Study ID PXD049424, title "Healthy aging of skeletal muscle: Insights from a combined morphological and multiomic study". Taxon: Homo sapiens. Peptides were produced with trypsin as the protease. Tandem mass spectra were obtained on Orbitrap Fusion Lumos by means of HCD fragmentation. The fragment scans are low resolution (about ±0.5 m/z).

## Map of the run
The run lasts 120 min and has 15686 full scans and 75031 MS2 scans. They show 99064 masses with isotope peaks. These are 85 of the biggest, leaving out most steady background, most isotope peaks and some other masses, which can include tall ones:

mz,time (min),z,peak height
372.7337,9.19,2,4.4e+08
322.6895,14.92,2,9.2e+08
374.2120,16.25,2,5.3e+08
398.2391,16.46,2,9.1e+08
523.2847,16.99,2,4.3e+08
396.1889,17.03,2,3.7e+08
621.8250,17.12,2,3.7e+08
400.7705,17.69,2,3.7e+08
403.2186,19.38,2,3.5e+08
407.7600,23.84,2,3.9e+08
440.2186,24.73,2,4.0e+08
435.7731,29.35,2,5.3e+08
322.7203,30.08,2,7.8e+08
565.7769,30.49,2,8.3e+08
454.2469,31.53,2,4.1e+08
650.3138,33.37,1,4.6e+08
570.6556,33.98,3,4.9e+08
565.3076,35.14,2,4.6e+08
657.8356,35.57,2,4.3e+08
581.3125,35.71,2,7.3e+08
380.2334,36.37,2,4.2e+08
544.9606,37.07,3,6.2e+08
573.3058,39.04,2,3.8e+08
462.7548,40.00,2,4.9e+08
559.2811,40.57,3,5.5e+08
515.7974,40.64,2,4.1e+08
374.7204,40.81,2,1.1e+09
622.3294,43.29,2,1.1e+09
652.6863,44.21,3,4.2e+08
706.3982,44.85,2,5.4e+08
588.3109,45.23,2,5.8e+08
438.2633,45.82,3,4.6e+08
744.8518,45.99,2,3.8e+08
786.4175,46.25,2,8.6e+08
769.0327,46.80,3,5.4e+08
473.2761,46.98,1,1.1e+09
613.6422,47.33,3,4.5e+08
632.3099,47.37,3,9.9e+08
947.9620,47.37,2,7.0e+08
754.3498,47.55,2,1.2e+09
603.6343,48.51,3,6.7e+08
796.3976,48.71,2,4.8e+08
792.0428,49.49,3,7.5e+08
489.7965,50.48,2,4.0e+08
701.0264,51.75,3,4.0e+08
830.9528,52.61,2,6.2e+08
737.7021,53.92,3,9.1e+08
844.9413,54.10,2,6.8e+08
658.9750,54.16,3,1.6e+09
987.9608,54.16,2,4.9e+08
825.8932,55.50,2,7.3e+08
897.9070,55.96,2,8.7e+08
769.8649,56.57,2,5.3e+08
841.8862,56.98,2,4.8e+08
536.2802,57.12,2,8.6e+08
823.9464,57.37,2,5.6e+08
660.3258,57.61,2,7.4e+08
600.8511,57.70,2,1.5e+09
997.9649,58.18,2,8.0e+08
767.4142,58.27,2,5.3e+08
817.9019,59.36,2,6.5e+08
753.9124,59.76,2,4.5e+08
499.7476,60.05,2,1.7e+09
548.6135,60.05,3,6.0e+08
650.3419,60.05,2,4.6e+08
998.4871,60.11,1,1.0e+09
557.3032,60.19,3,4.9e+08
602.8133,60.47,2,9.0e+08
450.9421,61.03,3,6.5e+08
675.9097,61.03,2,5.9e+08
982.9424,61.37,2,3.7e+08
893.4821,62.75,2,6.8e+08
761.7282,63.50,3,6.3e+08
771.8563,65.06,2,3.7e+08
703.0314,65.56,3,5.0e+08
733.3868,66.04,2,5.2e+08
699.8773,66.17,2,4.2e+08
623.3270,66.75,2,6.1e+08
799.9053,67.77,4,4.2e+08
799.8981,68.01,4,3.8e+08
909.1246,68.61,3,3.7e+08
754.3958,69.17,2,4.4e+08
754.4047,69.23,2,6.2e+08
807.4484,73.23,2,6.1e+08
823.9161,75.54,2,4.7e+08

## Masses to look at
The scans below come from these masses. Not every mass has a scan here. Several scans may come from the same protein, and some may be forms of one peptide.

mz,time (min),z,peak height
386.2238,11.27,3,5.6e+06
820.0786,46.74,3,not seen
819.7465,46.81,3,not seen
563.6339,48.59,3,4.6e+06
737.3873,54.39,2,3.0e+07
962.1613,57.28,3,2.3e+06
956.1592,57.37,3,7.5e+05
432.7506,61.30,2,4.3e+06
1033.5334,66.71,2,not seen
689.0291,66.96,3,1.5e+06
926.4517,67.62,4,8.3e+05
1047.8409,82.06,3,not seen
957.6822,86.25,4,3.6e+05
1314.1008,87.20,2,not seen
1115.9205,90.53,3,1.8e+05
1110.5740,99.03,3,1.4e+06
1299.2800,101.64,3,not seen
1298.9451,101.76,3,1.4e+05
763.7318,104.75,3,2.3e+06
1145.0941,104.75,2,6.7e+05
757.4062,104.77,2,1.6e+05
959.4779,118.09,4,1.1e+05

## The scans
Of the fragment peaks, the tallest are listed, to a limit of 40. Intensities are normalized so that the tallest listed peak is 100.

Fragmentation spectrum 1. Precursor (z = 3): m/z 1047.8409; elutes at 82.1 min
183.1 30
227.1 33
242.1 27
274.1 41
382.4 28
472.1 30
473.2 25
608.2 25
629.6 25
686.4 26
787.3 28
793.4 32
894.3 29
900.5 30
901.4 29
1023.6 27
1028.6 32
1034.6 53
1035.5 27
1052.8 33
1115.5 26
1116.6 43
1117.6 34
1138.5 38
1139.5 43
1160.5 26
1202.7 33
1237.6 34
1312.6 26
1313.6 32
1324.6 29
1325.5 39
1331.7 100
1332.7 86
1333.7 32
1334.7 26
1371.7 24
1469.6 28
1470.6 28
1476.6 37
Rank 1: KDPEGLFLQDN[Deamidated]IVAEFSVDETGQMSATAK 0.70; alternatively KDPEGLFLQ[Deamidated]DNIVAEFSVDETGQMSATAK 0.15; alternatively KDPEGLFLQDNIVAEFSVDETGQMSATAK via the M+1 peak 0.10
Protein: Retinol-binding protein 4 (RBP4, P02753)
Labelled peaks for the first candidate: 227.1 is b2-NH3, 608.2 is y6, 686.4 is b12++, 787.3 is b7, 793.4 is y8, 894.3 is y9, 900.5 is b8, 1023.6 is y10, 1028.6 is b9, 1115.5 is b20-H2O++ or a10, 1138.5 is y11, 1237.6 is y12, 1324.6 is y13, 1371.7 is b12, 1470.6 is b13

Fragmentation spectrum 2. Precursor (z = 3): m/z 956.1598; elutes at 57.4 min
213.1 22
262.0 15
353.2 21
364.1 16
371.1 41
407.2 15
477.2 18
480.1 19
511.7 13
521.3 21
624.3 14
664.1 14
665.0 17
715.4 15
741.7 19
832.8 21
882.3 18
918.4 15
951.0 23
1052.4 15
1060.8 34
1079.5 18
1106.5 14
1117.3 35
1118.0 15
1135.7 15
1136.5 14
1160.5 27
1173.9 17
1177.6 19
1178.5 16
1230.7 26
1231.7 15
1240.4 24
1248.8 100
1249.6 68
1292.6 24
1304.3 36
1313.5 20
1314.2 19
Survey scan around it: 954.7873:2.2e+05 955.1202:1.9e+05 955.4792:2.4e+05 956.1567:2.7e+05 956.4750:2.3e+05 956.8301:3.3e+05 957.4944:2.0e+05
Rank 1: KIEPELD[Dehydrated]GSAQVTSHDASTNGLINFIK 0.40; alternatively KIEPELDGS[Dehydrated]AQVTSHDASTNGLINFIK 0.30; alternatively KIEPE[Dehydrated]LDGSAQVTSHDASTNGLINFIK 0.05; alternatively KIEPELDGSAQVT[Dehydrated]SHDASTNGLINFIK 0.05
The fragments leave the site open.
Protein: Glucose-6-phosphate isomerase (GPI, P06744)
Labelled peaks for the first candidate: 353.2 is b3-H2O, 371.1 is b3, 407.2 is y3, 477.2 is y13+++, 511.7 is b10++, 521.3 is y4, 715.4 is y13++, 832.8 is y24+++, 918.4 is y8, 1060.8 is b21++, 1079.5 is y21++, 1106.5 is y10, 1117.3 is b22++, 1135.7 is y22++, 1160.5 is y11-NH3, 1173.9 is b23++, 1177.6 is y11, 1178.5 is y11 M+1, 1230.7 is b24++, 1248.8 is y24++, 1292.6 is y12, 1304.3 is b25++, 1313.5 is y25++

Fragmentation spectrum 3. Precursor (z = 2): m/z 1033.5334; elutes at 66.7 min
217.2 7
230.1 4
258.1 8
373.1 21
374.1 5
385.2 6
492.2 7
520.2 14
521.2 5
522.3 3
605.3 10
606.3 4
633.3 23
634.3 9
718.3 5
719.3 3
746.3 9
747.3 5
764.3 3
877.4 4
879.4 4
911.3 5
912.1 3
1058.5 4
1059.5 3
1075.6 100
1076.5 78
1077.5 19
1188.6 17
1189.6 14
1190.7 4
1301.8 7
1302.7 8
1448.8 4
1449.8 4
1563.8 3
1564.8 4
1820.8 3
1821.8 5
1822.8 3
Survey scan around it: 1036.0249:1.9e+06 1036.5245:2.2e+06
Rank 1: MIPC[Carbamidomethyl]DFLIPVQTQ[Deamidated]HPIR 0.45; alternatively MIPC[Carbamidomethyl]DFLIPVQ[Deamidated]TQHPIR 0.30; alternatively MIPC[Carbamidomethyl]DFLIPVQTQHPIR via the M+1 peak 0.10
Protein: Glucose-6-phosphate isomerase (GPI, P06744)
Labelled peaks for the first candidate: 217.2 is a2, 385.2 is y3, 522.3 is y4, 633.3 is y5-H2O, 746.3 is b6-H2O, 747.3 is b6-H2O M+1, 764.3 is b6, 877.4 is b7, 911.3 is y15++, 1058.5 is y9-H2O, 1076.5 is y9, 1077.5 is y9 M+1, 1189.6 is y10, 1190.7 is y10 M+1, 1302.7 is y11, 1449.8 is y12, 1564.8 is y13, 1821.8 is y15, 1822.8 is y15 M+1

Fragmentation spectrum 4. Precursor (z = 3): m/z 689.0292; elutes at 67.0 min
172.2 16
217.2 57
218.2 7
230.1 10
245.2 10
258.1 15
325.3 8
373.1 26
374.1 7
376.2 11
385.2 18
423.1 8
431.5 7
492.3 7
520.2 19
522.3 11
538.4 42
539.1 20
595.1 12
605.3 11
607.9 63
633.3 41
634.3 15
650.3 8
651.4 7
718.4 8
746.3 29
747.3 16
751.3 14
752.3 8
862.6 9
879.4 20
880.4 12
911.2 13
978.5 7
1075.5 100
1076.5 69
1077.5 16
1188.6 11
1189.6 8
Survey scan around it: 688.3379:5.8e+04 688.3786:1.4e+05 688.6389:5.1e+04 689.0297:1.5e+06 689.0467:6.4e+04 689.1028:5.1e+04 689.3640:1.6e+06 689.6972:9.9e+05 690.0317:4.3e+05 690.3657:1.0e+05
Rank 1: MIPC[Carbamidomethyl]DFLIPVQTQHPIR 0.99
Protein: Glucose-6-phosphate isomerase (GPI, P06744)
Labelled peaks: 217.2 is a2, 245.2 is b2, 376.2 is y6++, 385.2 is y3, 522.3 is y4, 538.4 is y9++, 595.1 is y10++, 607.9 is y15+++, 633.3 is y5-NH3, 634.3 is y5-NH3 M+1, 650.3 is y5, 746.3 is b6-H2O, 747.3 is b6-H2O M+1, 751.3 is y6, 752.3 is y6 M+1, 862.6 is y14++, 879.4 is y7, 880.4 is y7 M+1, 911.2 is y15++, 978.5 is y8, 1075.5 is y9, 1076.5 is y9 M+1, 1188.6 is y10, 1189.6 is y10 M+1

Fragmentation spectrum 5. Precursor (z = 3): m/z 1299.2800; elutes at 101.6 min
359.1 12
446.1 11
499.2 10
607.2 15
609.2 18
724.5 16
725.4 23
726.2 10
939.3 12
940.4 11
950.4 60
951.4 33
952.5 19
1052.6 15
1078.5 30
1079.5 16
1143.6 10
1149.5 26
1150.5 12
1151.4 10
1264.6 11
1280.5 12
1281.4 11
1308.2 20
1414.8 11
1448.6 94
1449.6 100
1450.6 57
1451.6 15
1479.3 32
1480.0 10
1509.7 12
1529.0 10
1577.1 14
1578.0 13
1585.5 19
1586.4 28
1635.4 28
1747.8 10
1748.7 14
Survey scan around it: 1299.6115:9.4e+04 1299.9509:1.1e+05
Rank 1: DTC[Carbamidomethyl]SYVNVEDVSGAISHLSLGEIPAMAQ[Deamidated]PFVSSEER 0.70; alternatively DTC[Carbamidomethyl]SYVNVEDVSGAISHLSLGEIPAMAQPFVSSEER via the M+1 peak 0.05
A deamidated peptide is hard to tell from a heavier isotope of the unmodified one.
Protein: a variant or close relative of Glycogenin-1 (GYG1, P46976), if the peptide is right
Labelled peaks for the first candidate: 359.1 is b3-H2O, 446.1 is b4-H2O, 607.2 is y5, 609.2 is b5-H2O, 725.4 is y13++, 939.3 is b8, 950.4 is y8, 951.4 is y8 M+1, 1079.5 is y9, 1143.6 is y21++, 1150.5 is y10, 1151.4 is y10 M+1, 1308.2 is b25++, 1414.8 is y27++, 1449.6 is y13, 1450.6 is y13 M+1, 1479.3 is y28++, 1529.0 is y29++, 1635.4 is y31++, 1748.7 is y16

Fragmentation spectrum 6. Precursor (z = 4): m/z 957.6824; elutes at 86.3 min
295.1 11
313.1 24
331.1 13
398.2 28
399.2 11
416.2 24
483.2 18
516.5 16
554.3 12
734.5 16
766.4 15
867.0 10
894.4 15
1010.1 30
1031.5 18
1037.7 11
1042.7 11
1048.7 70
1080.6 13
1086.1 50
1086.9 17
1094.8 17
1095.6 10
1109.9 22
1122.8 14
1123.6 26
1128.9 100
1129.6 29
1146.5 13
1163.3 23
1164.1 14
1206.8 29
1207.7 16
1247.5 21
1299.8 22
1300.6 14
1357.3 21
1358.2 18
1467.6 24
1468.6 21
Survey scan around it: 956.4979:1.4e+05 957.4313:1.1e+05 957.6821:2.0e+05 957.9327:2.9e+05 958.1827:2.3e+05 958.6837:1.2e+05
Rank 1: EGSGIGAIDSNLDWSHN[Deamidated]FTNMLGYTDHQFTELTR 0.30; alternatively EGSGIGAIDSNLDWSHNFTNMLGYTDHQFTELTR via the M+1 peak 0.25; alternatively EGSGIGAIDSN[Deamidated]LDWSHNFTNMLGYTDHQFTELTR 0.25; alternatively EGSGIGAIDSNLDWSHNFTN[Deamidated]MLGYTDHQFTELTR 0.15
Protein: Citrate synthase, mitochondrial (CS, O75390)
Labelled peaks for the first candidate: 313.1 is b4-H2O, 331.1 is b4, 416.2 is a5, 483.2 is b6-H2O, 516.5 is y8++, 554.3 is b7-H2O, 734.5 is y12++, 766.4 is y6, 867.0 is y21+++, 894.4 is y7, 1010.1 is y25+++, 1031.5 is y8, 1037.7 is y17++, 1048.7 is y26+++, 1086.1 is y27+++ or y18-H2O++, 1094.8 is y18++, 1109.9 is y28+++, 1128.9 is y29+++, 1146.5 is y9, 1247.5 is y10, 1299.8 is y21++, 1467.6 is y12 or b27++

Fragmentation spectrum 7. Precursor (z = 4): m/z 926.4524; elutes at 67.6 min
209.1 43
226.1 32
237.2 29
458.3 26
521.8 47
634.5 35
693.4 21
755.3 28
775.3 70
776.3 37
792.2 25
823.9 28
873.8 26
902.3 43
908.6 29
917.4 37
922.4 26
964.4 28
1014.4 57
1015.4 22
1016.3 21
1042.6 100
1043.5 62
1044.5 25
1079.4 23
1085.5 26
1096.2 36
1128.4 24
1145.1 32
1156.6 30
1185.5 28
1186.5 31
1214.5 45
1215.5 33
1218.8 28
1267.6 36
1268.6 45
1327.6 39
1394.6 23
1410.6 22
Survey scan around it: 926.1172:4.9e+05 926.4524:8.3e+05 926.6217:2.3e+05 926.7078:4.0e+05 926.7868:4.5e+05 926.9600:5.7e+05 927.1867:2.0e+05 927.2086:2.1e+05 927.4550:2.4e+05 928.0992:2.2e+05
Rank 1: HVGDLGNVTADKDGVAD[Dehydrated]VSIEDSVISLSGDHC[Carbamidomethyl]IIGR 0.25; alternatively HVGDLGNVTADKD[Dehydrated]GVADVSIEDSVISLSGDHC[Carbamidomethyl]IIGR 0.10
The fragments leave the site open.
Protein: Superoxide dismutase [Cu-Zn] (SOD1, P00441), if the peptide is right
Labelled peaks for the first candidate: 209.1 is a2, 237.2 is b2, 458.3 is y4, 693.4 is b7, 755.3 is y6, 792.2 is b8, 823.9 is b17++, 873.8 is b18++, 917.4 is b19++, 964.4 is b10, 1014.4 is y9, 1015.4 is y9 M+1, 1042.6 is y30+++, 1079.4 is b11, 1156.6 is y34+++, 1214.5 is y11, 1215.5 is y11 M+1, 1327.6 is y12

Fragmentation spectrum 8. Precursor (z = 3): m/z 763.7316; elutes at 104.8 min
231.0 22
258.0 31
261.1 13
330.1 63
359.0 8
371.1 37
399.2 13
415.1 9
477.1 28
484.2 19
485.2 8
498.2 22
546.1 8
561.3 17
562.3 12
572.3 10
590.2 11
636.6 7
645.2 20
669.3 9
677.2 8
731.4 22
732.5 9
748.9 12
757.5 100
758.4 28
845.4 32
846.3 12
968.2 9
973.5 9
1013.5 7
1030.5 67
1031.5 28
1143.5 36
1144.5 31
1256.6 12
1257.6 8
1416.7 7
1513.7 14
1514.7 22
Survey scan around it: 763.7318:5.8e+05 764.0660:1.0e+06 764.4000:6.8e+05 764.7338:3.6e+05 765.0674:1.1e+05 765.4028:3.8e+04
Rank 1: DDVFLSVPC[Carbamidomethyl]ILGQNGISDLVK 0.99
Protein: L-lactate dehydrogenase A chain (LDHA, P00338)
Labelled peaks: 231.0 is b2, 330.1 is b3, 477.1 is b4, 561.3 is y5, 572.3 is y11++, 590.2 is b5, 677.2 is b6, 731.4 is y7, 732.5 is y7 M+1, 757.5 is y14++, 845.4 is y8, 846.3 is y8 M+1, 973.5 is y9, 1030.5 is y10, 1031.5 is y10 M+1, 1143.5 is y11, 1144.5 is y11 M+1, 1256.6 is y12, 1257.6 is y12 M+1, 1416.7 is y13, 1513.7 is y14

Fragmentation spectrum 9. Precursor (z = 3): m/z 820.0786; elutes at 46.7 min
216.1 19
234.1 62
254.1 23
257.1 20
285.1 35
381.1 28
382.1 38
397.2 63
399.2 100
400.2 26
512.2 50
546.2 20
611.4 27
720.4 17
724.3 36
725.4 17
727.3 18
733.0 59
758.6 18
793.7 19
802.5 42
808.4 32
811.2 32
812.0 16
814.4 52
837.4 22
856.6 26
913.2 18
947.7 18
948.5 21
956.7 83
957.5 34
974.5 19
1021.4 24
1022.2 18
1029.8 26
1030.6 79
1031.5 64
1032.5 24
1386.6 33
Rank 1: FNHFSLTLN[Deamidated]TNHGHILVDYSK 0.40; alternatively FNHFSLTLNTN[Deamidated]HGHILVDYSK 0.35; alternatively FNHFSLTLNTNHGHILVDYSK via the M+1 peak 0.15
Protein: Glucose-6-phosphate isomerase (GPI, P06744)
Labelled peaks for the first candidate: 216.1 is y2-H2O, 234.1 is y2, 257.1 is y4++, 381.1 is b3-H2O, 397.2 is y3, 399.2 is b3, 400.2 is b3 M+1, 512.2 is y4, 546.2 is b4, 611.4 is y5, 724.3 is y6, 725.4 is y6 M+1, 802.5 is b14-H2O++, 811.2 is b14++, 814.4 is precursor-H2O+++, 837.4 is y7, 913.2 is y16++, 948.5 is y17-NH3++ or y17-H2O++, 956.7 is y17++, 974.5 is y8 or b17++, 1030.6 is y18++

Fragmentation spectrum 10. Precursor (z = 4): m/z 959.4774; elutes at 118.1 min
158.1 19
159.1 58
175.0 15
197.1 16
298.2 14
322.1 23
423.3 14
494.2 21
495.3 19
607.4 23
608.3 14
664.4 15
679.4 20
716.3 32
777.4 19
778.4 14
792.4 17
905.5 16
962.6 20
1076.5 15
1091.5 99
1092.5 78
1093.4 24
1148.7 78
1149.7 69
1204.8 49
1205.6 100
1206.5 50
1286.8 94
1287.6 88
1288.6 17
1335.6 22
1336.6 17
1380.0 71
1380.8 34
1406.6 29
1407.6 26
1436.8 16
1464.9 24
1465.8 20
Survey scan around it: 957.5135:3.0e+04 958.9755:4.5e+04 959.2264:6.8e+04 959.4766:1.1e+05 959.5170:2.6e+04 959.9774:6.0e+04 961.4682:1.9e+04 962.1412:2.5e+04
Rank 1: NAPVLLALLGIWYINCFGCETHAMLPYDQYLHR 0.99
Protein: Glucose-6-phosphate isomerase (GPI, P06744)
Labelled peaks: 158.1 is a2 or y1-NH3, 159.1 is imm(W), 175.0 is y1, 679.4 is b7, 716.3 is y5, 792.4 is b8, 905.5 is b9, 962.6 is b10, 1076.5 is y27+++, 1091.5 is y8, 1204.8 is y9, 1335.6 is y10, 1336.6 is y10 M+1, 1406.6 is y11, 1407.6 is y11 M+1

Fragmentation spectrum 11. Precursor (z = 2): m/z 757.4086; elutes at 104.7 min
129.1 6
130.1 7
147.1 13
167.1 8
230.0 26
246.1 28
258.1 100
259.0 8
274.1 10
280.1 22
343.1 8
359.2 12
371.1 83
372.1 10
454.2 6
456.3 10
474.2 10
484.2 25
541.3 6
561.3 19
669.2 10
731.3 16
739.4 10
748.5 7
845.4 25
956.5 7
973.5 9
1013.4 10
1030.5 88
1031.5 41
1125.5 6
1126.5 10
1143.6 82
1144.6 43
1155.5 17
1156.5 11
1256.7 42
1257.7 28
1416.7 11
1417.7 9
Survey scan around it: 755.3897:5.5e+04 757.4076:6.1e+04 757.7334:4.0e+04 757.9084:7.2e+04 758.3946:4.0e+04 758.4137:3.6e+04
Compared with scan 8, the neutral mass is about 775.37 Da lighter. The two peak together, so the shorter may have broken off the longer in the ion source. Shared peaks include that scan's y5, y7, y8, y9, y10, y11, y12 and y13.
Rank 1: PC[Carbamidomethyl]ILGQNGISDLVK 0.99
Protein: L-lactate dehydrogenase A chain (LDHA, P00338)
Labelled peaks: 129.1 is y1-H2O, 130.1 is y1-NH3, 147.1 is y1, 230.0 is a2, 246.1 is y2, 258.1 is b2, 343.1 is a3, 359.2 is y3, 371.1 is b3, 372.1 is b3 M+1, 456.3 is y4-H2O or a4, 474.2 is y4, 484.2 is b4, 541.3 is b5, 561.3 is y5, 669.2 is b6, 731.3 is y7, 748.5 is precursor-H2O++, 845.4 is y8, 956.5 is y9-NH3, 973.5 is y9, 1013.4 is y10-NH3, 1030.5 is y10, 1031.5 is y10 M+1, 1125.5 is y11-H2O, 1126.5 is y11-NH3, 1143.6 is y11, 1144.6 is y11 M+1, 1155.5 is b11, 1156.5 is b11 M+1, 1256.7 is y12, 1257.7 is y12 M+1, 1416.7 is y13, 1417.7 is y13 M+1

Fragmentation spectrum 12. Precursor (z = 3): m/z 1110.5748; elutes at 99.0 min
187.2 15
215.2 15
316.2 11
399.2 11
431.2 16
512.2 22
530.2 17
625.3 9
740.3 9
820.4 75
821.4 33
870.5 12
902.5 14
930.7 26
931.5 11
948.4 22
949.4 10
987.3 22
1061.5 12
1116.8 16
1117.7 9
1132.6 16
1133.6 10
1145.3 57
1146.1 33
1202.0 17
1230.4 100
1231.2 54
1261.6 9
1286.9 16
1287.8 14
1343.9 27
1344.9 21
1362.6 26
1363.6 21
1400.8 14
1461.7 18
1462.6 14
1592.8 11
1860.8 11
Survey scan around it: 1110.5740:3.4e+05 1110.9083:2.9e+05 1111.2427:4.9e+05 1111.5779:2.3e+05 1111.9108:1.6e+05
Rank 1: no confident match

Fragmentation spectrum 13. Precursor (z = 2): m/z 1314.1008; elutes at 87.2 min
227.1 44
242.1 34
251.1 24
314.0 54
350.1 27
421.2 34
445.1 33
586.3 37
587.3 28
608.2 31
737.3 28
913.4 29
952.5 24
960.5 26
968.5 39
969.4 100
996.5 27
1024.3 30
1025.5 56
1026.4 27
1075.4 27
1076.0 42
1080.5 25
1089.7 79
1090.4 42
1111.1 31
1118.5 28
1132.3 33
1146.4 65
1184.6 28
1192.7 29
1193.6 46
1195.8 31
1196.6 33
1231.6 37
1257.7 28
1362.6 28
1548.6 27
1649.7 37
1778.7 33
Rank 1: unidentified

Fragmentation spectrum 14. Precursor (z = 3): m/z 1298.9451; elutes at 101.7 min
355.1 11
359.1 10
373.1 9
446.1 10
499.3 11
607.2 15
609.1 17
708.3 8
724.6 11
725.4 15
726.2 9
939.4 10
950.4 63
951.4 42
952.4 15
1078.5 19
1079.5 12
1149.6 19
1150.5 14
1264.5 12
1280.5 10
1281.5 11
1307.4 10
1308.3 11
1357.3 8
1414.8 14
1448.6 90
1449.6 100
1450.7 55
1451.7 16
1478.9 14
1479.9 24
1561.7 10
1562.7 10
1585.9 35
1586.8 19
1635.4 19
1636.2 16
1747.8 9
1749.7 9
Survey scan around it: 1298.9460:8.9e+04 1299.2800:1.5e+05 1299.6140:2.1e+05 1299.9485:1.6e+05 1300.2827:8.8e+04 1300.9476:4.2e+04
Rank 1: DTC[Carbamidomethyl]SYVNVEDVSGAISHLSLGEIPAMAQPFVSSEER 0.90
Protein: a variant or close relative of Glycogenin-1 (GYG1, P46976)
Labelled peaks: 359.1 is b3-H2O, 446.1 is b4-H2O, 607.2 is y5, 609.1 is b5-H2O, 708.3 is b6-H2O, 939.4 is b8, 950.4 is y8, 951.4 is y8 M+1, 1078.5 is y9, 1079.5 is y9 M+1, 1149.6 is y10, 1150.5 is y10 M+1, 1264.5 is b11-H2O, 1280.5 is y11, 1307.4 is y25++, 1308.3 is b25++, 1448.6 is y13, 1449.6 is y13 M+1, 1478.9 is y28++, 1561.7 is y14, 1562.7 is y14 M+1, 1747.8 is y16

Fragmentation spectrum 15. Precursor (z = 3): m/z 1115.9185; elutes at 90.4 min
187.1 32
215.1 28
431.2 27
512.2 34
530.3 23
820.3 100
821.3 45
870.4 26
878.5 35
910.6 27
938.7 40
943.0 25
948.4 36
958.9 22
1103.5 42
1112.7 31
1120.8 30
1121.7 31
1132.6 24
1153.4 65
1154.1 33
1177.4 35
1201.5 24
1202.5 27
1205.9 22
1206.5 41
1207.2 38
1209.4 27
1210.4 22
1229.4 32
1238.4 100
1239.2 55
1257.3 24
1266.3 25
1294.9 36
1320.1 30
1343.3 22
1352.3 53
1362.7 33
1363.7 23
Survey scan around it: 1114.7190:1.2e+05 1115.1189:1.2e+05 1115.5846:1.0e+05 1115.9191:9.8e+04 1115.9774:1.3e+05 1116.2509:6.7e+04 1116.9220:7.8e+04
Rank 1: TITDVINIGIGGSDLGPLM[Oxidation]VTEALKPYSSGGPR via the M+1 peak 0.75; alternatively TITDVIN[Deamidated]IGIGGSDLGPLM[Oxidation]VTEALKPYSSGGPR 0.05
A deamidated peptide is hard to tell from a heavier isotope of the unmodified one.
Protein: Glucose-6-phosphate isomerase (GPI, P06744), if the peptide is right
Labelled peaks for the first candidate: 187.1 is a2, 215.1 is b2, 431.2 is b4, 512.2 is b5-H2O, 530.3 is b5, 820.3 is y8, 821.3 is y8 M+1, 870.4 is b8, 938.7 is y18++, 948.4 is y9, 1132.6 is y11, 1153.4 is y23++, 1209.4 is y24++, 1238.4 is y25++, 1294.9 is y26++, 1362.7 is y13, 1363.7 is y13 M+1

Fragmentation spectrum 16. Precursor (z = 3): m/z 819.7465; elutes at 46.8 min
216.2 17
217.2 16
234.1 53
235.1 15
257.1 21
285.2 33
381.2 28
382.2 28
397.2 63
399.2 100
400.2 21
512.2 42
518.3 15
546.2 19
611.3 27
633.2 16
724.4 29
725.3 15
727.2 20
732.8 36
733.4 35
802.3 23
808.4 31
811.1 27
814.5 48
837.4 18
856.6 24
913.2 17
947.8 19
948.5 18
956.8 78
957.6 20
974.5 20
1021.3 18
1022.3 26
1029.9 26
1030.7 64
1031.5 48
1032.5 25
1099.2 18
Rank 1: FNHFSLTLNTNHGHILVDYSK 0.99
Protein: Glucose-6-phosphate isomerase (GPI, P06744)
Labelled peaks: 216.2 is y2-H2O, 234.1 is y2, 381.2 is b3-H2O, 382.2 is b3-NH3, 397.2 is y3, 399.2 is b3, 400.2 is b3 M+1, 512.2 is y4, 518.3 is a4, 546.2 is b4, 611.3 is y5, 633.2 is b5, 724.4 is y6, 725.3 is y6 M+1, 732.8 is y19+++, 811.1 is b14++, 837.4 is y7, 856.6 is y15++, 913.2 is y16++, 956.8 is y17++, 974.5 is y8, 1029.9 is y18++

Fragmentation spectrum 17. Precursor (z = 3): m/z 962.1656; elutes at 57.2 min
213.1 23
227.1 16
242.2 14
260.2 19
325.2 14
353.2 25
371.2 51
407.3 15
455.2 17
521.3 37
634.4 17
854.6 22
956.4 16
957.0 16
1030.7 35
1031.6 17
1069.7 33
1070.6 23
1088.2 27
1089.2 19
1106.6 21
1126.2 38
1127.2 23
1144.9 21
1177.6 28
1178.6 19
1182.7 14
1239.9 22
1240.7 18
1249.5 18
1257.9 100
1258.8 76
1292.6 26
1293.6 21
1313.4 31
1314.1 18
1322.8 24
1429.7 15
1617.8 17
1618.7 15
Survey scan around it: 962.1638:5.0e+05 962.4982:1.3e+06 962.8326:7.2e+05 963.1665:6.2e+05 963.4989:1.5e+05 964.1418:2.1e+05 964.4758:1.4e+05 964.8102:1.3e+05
Rank 1: KIEPELDGSAQVTSHDASTNGLINFIK 0.99
Protein: Glucose-6-phosphate isomerase (GPI, P06744)
Labelled peaks: 242.2 is b2, 260.2 is y2, 353.2 is b3-H2O, 371.2 is b3, 407.3 is y3, 521.3 is y4, 634.4 is y5 or b12++, 854.6 is b16++, 956.4 is precursor-H2O+++, 1030.7 is y20++, 1069.7 is b21++, 1088.2 is y21++, 1106.6 is y10, 1126.2 is b22++, 1144.9 is y22++, 1177.6 is y11, 1178.6 is y11 M+1, 1182.7 is b23++, 1239.9 is b24++, 1249.5 is b12-H2O or y24-NH3++, 1257.9 is y24++, 1292.6 is y12, 1293.6 is y12 M+1, 1313.4 is b25++, 1429.7 is y13, 1617.8 is y15, 1618.7 is y15 M+1

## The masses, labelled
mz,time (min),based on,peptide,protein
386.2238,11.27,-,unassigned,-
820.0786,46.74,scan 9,FNHFSLTLN[Deamidated]TNHGHILVDYSK (modification uncertain),GPI
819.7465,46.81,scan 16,FNHFSLTLNTNHGHILVDYSK,GPI
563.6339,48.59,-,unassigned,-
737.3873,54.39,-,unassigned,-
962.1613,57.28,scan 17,KIEPELDGSAQVTSHDASTNGLINFIK,GPI
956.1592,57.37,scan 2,KIEPELD[Dehydrated]GSAQVTSHDASTNGLINFIK (site uncertain),GPI
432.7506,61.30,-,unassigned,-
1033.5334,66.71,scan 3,MIPC[Carbamidomethyl]DFLIPVQTQ[Deamidated]HPIR (modification uncertain),GPI
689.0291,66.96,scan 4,MIPC[Carbamidomethyl]DFLIPVQTQHPIR,GPI
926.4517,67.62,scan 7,HVGDLGNVTADKDGVAD[Dehydrated]VSIEDSVISLSGDHC[Carbamidomethyl]IIGR (only a guess),"SOD1, if the peptide is right"
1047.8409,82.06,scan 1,KDPEGLFLQDN[Deamidated]IVAEFSVDETGQMSATAK (modification uncertain),RBP4
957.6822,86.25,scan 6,EGSGIGAIDSNLDWSHN[Deamidated]FTNMLGYTDHQFTELTR (modification uncertain),CS
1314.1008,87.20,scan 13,unassigned,-
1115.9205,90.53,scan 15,TITDVINIGIGGSDLGPLM[Oxidation]VTEALKPYSSGGPR via the M+1 peak (uncertain),"GPI, if the peptide is right"
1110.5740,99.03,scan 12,unassigned,-
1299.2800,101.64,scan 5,DTC[Carbamidomethyl]SYVNVEDVSGAISHLSLGEIPAMAQ[Deamidated]PFVSSEER (uncertain),"a variant or close relative of GYG1, if the peptide is right"
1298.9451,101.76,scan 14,DTC[Carbamidomethyl]SYVNVEDVSGAISHLSLGEIPAMAQPFVSSEER,a variant or close relative of GYG1
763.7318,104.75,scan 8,DDVFLSVPC[Carbamidomethyl]ILGQNGISDLVK,LDHA
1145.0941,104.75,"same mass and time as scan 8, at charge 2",DDVFLSVPC[Carbamidomethyl]ILGQNGISDLVK,LDHA
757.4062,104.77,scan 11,PC[Carbamidomethyl]ILGQNGISDLVK,LDHA
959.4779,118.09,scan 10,NAPVLLALLGIWYINCFGCETHAMLPYDQYLHR,GPI

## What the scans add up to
- Scans 2, 3, 4, 9, 10, 16 and 17: 4 peptides of Glucose-6-phosphate isomerase (GPI, P06744). These scans cover residues 37-57, 315-347, 401-417 and 524-550 of its 558 residues. Scan 15 may belong here too.
- Scans 8 and 11: 2 peptides of L-lactate dehydrogenase A chain (LDHA, P00338). These scans cover residues 285-305 of its 332 residues.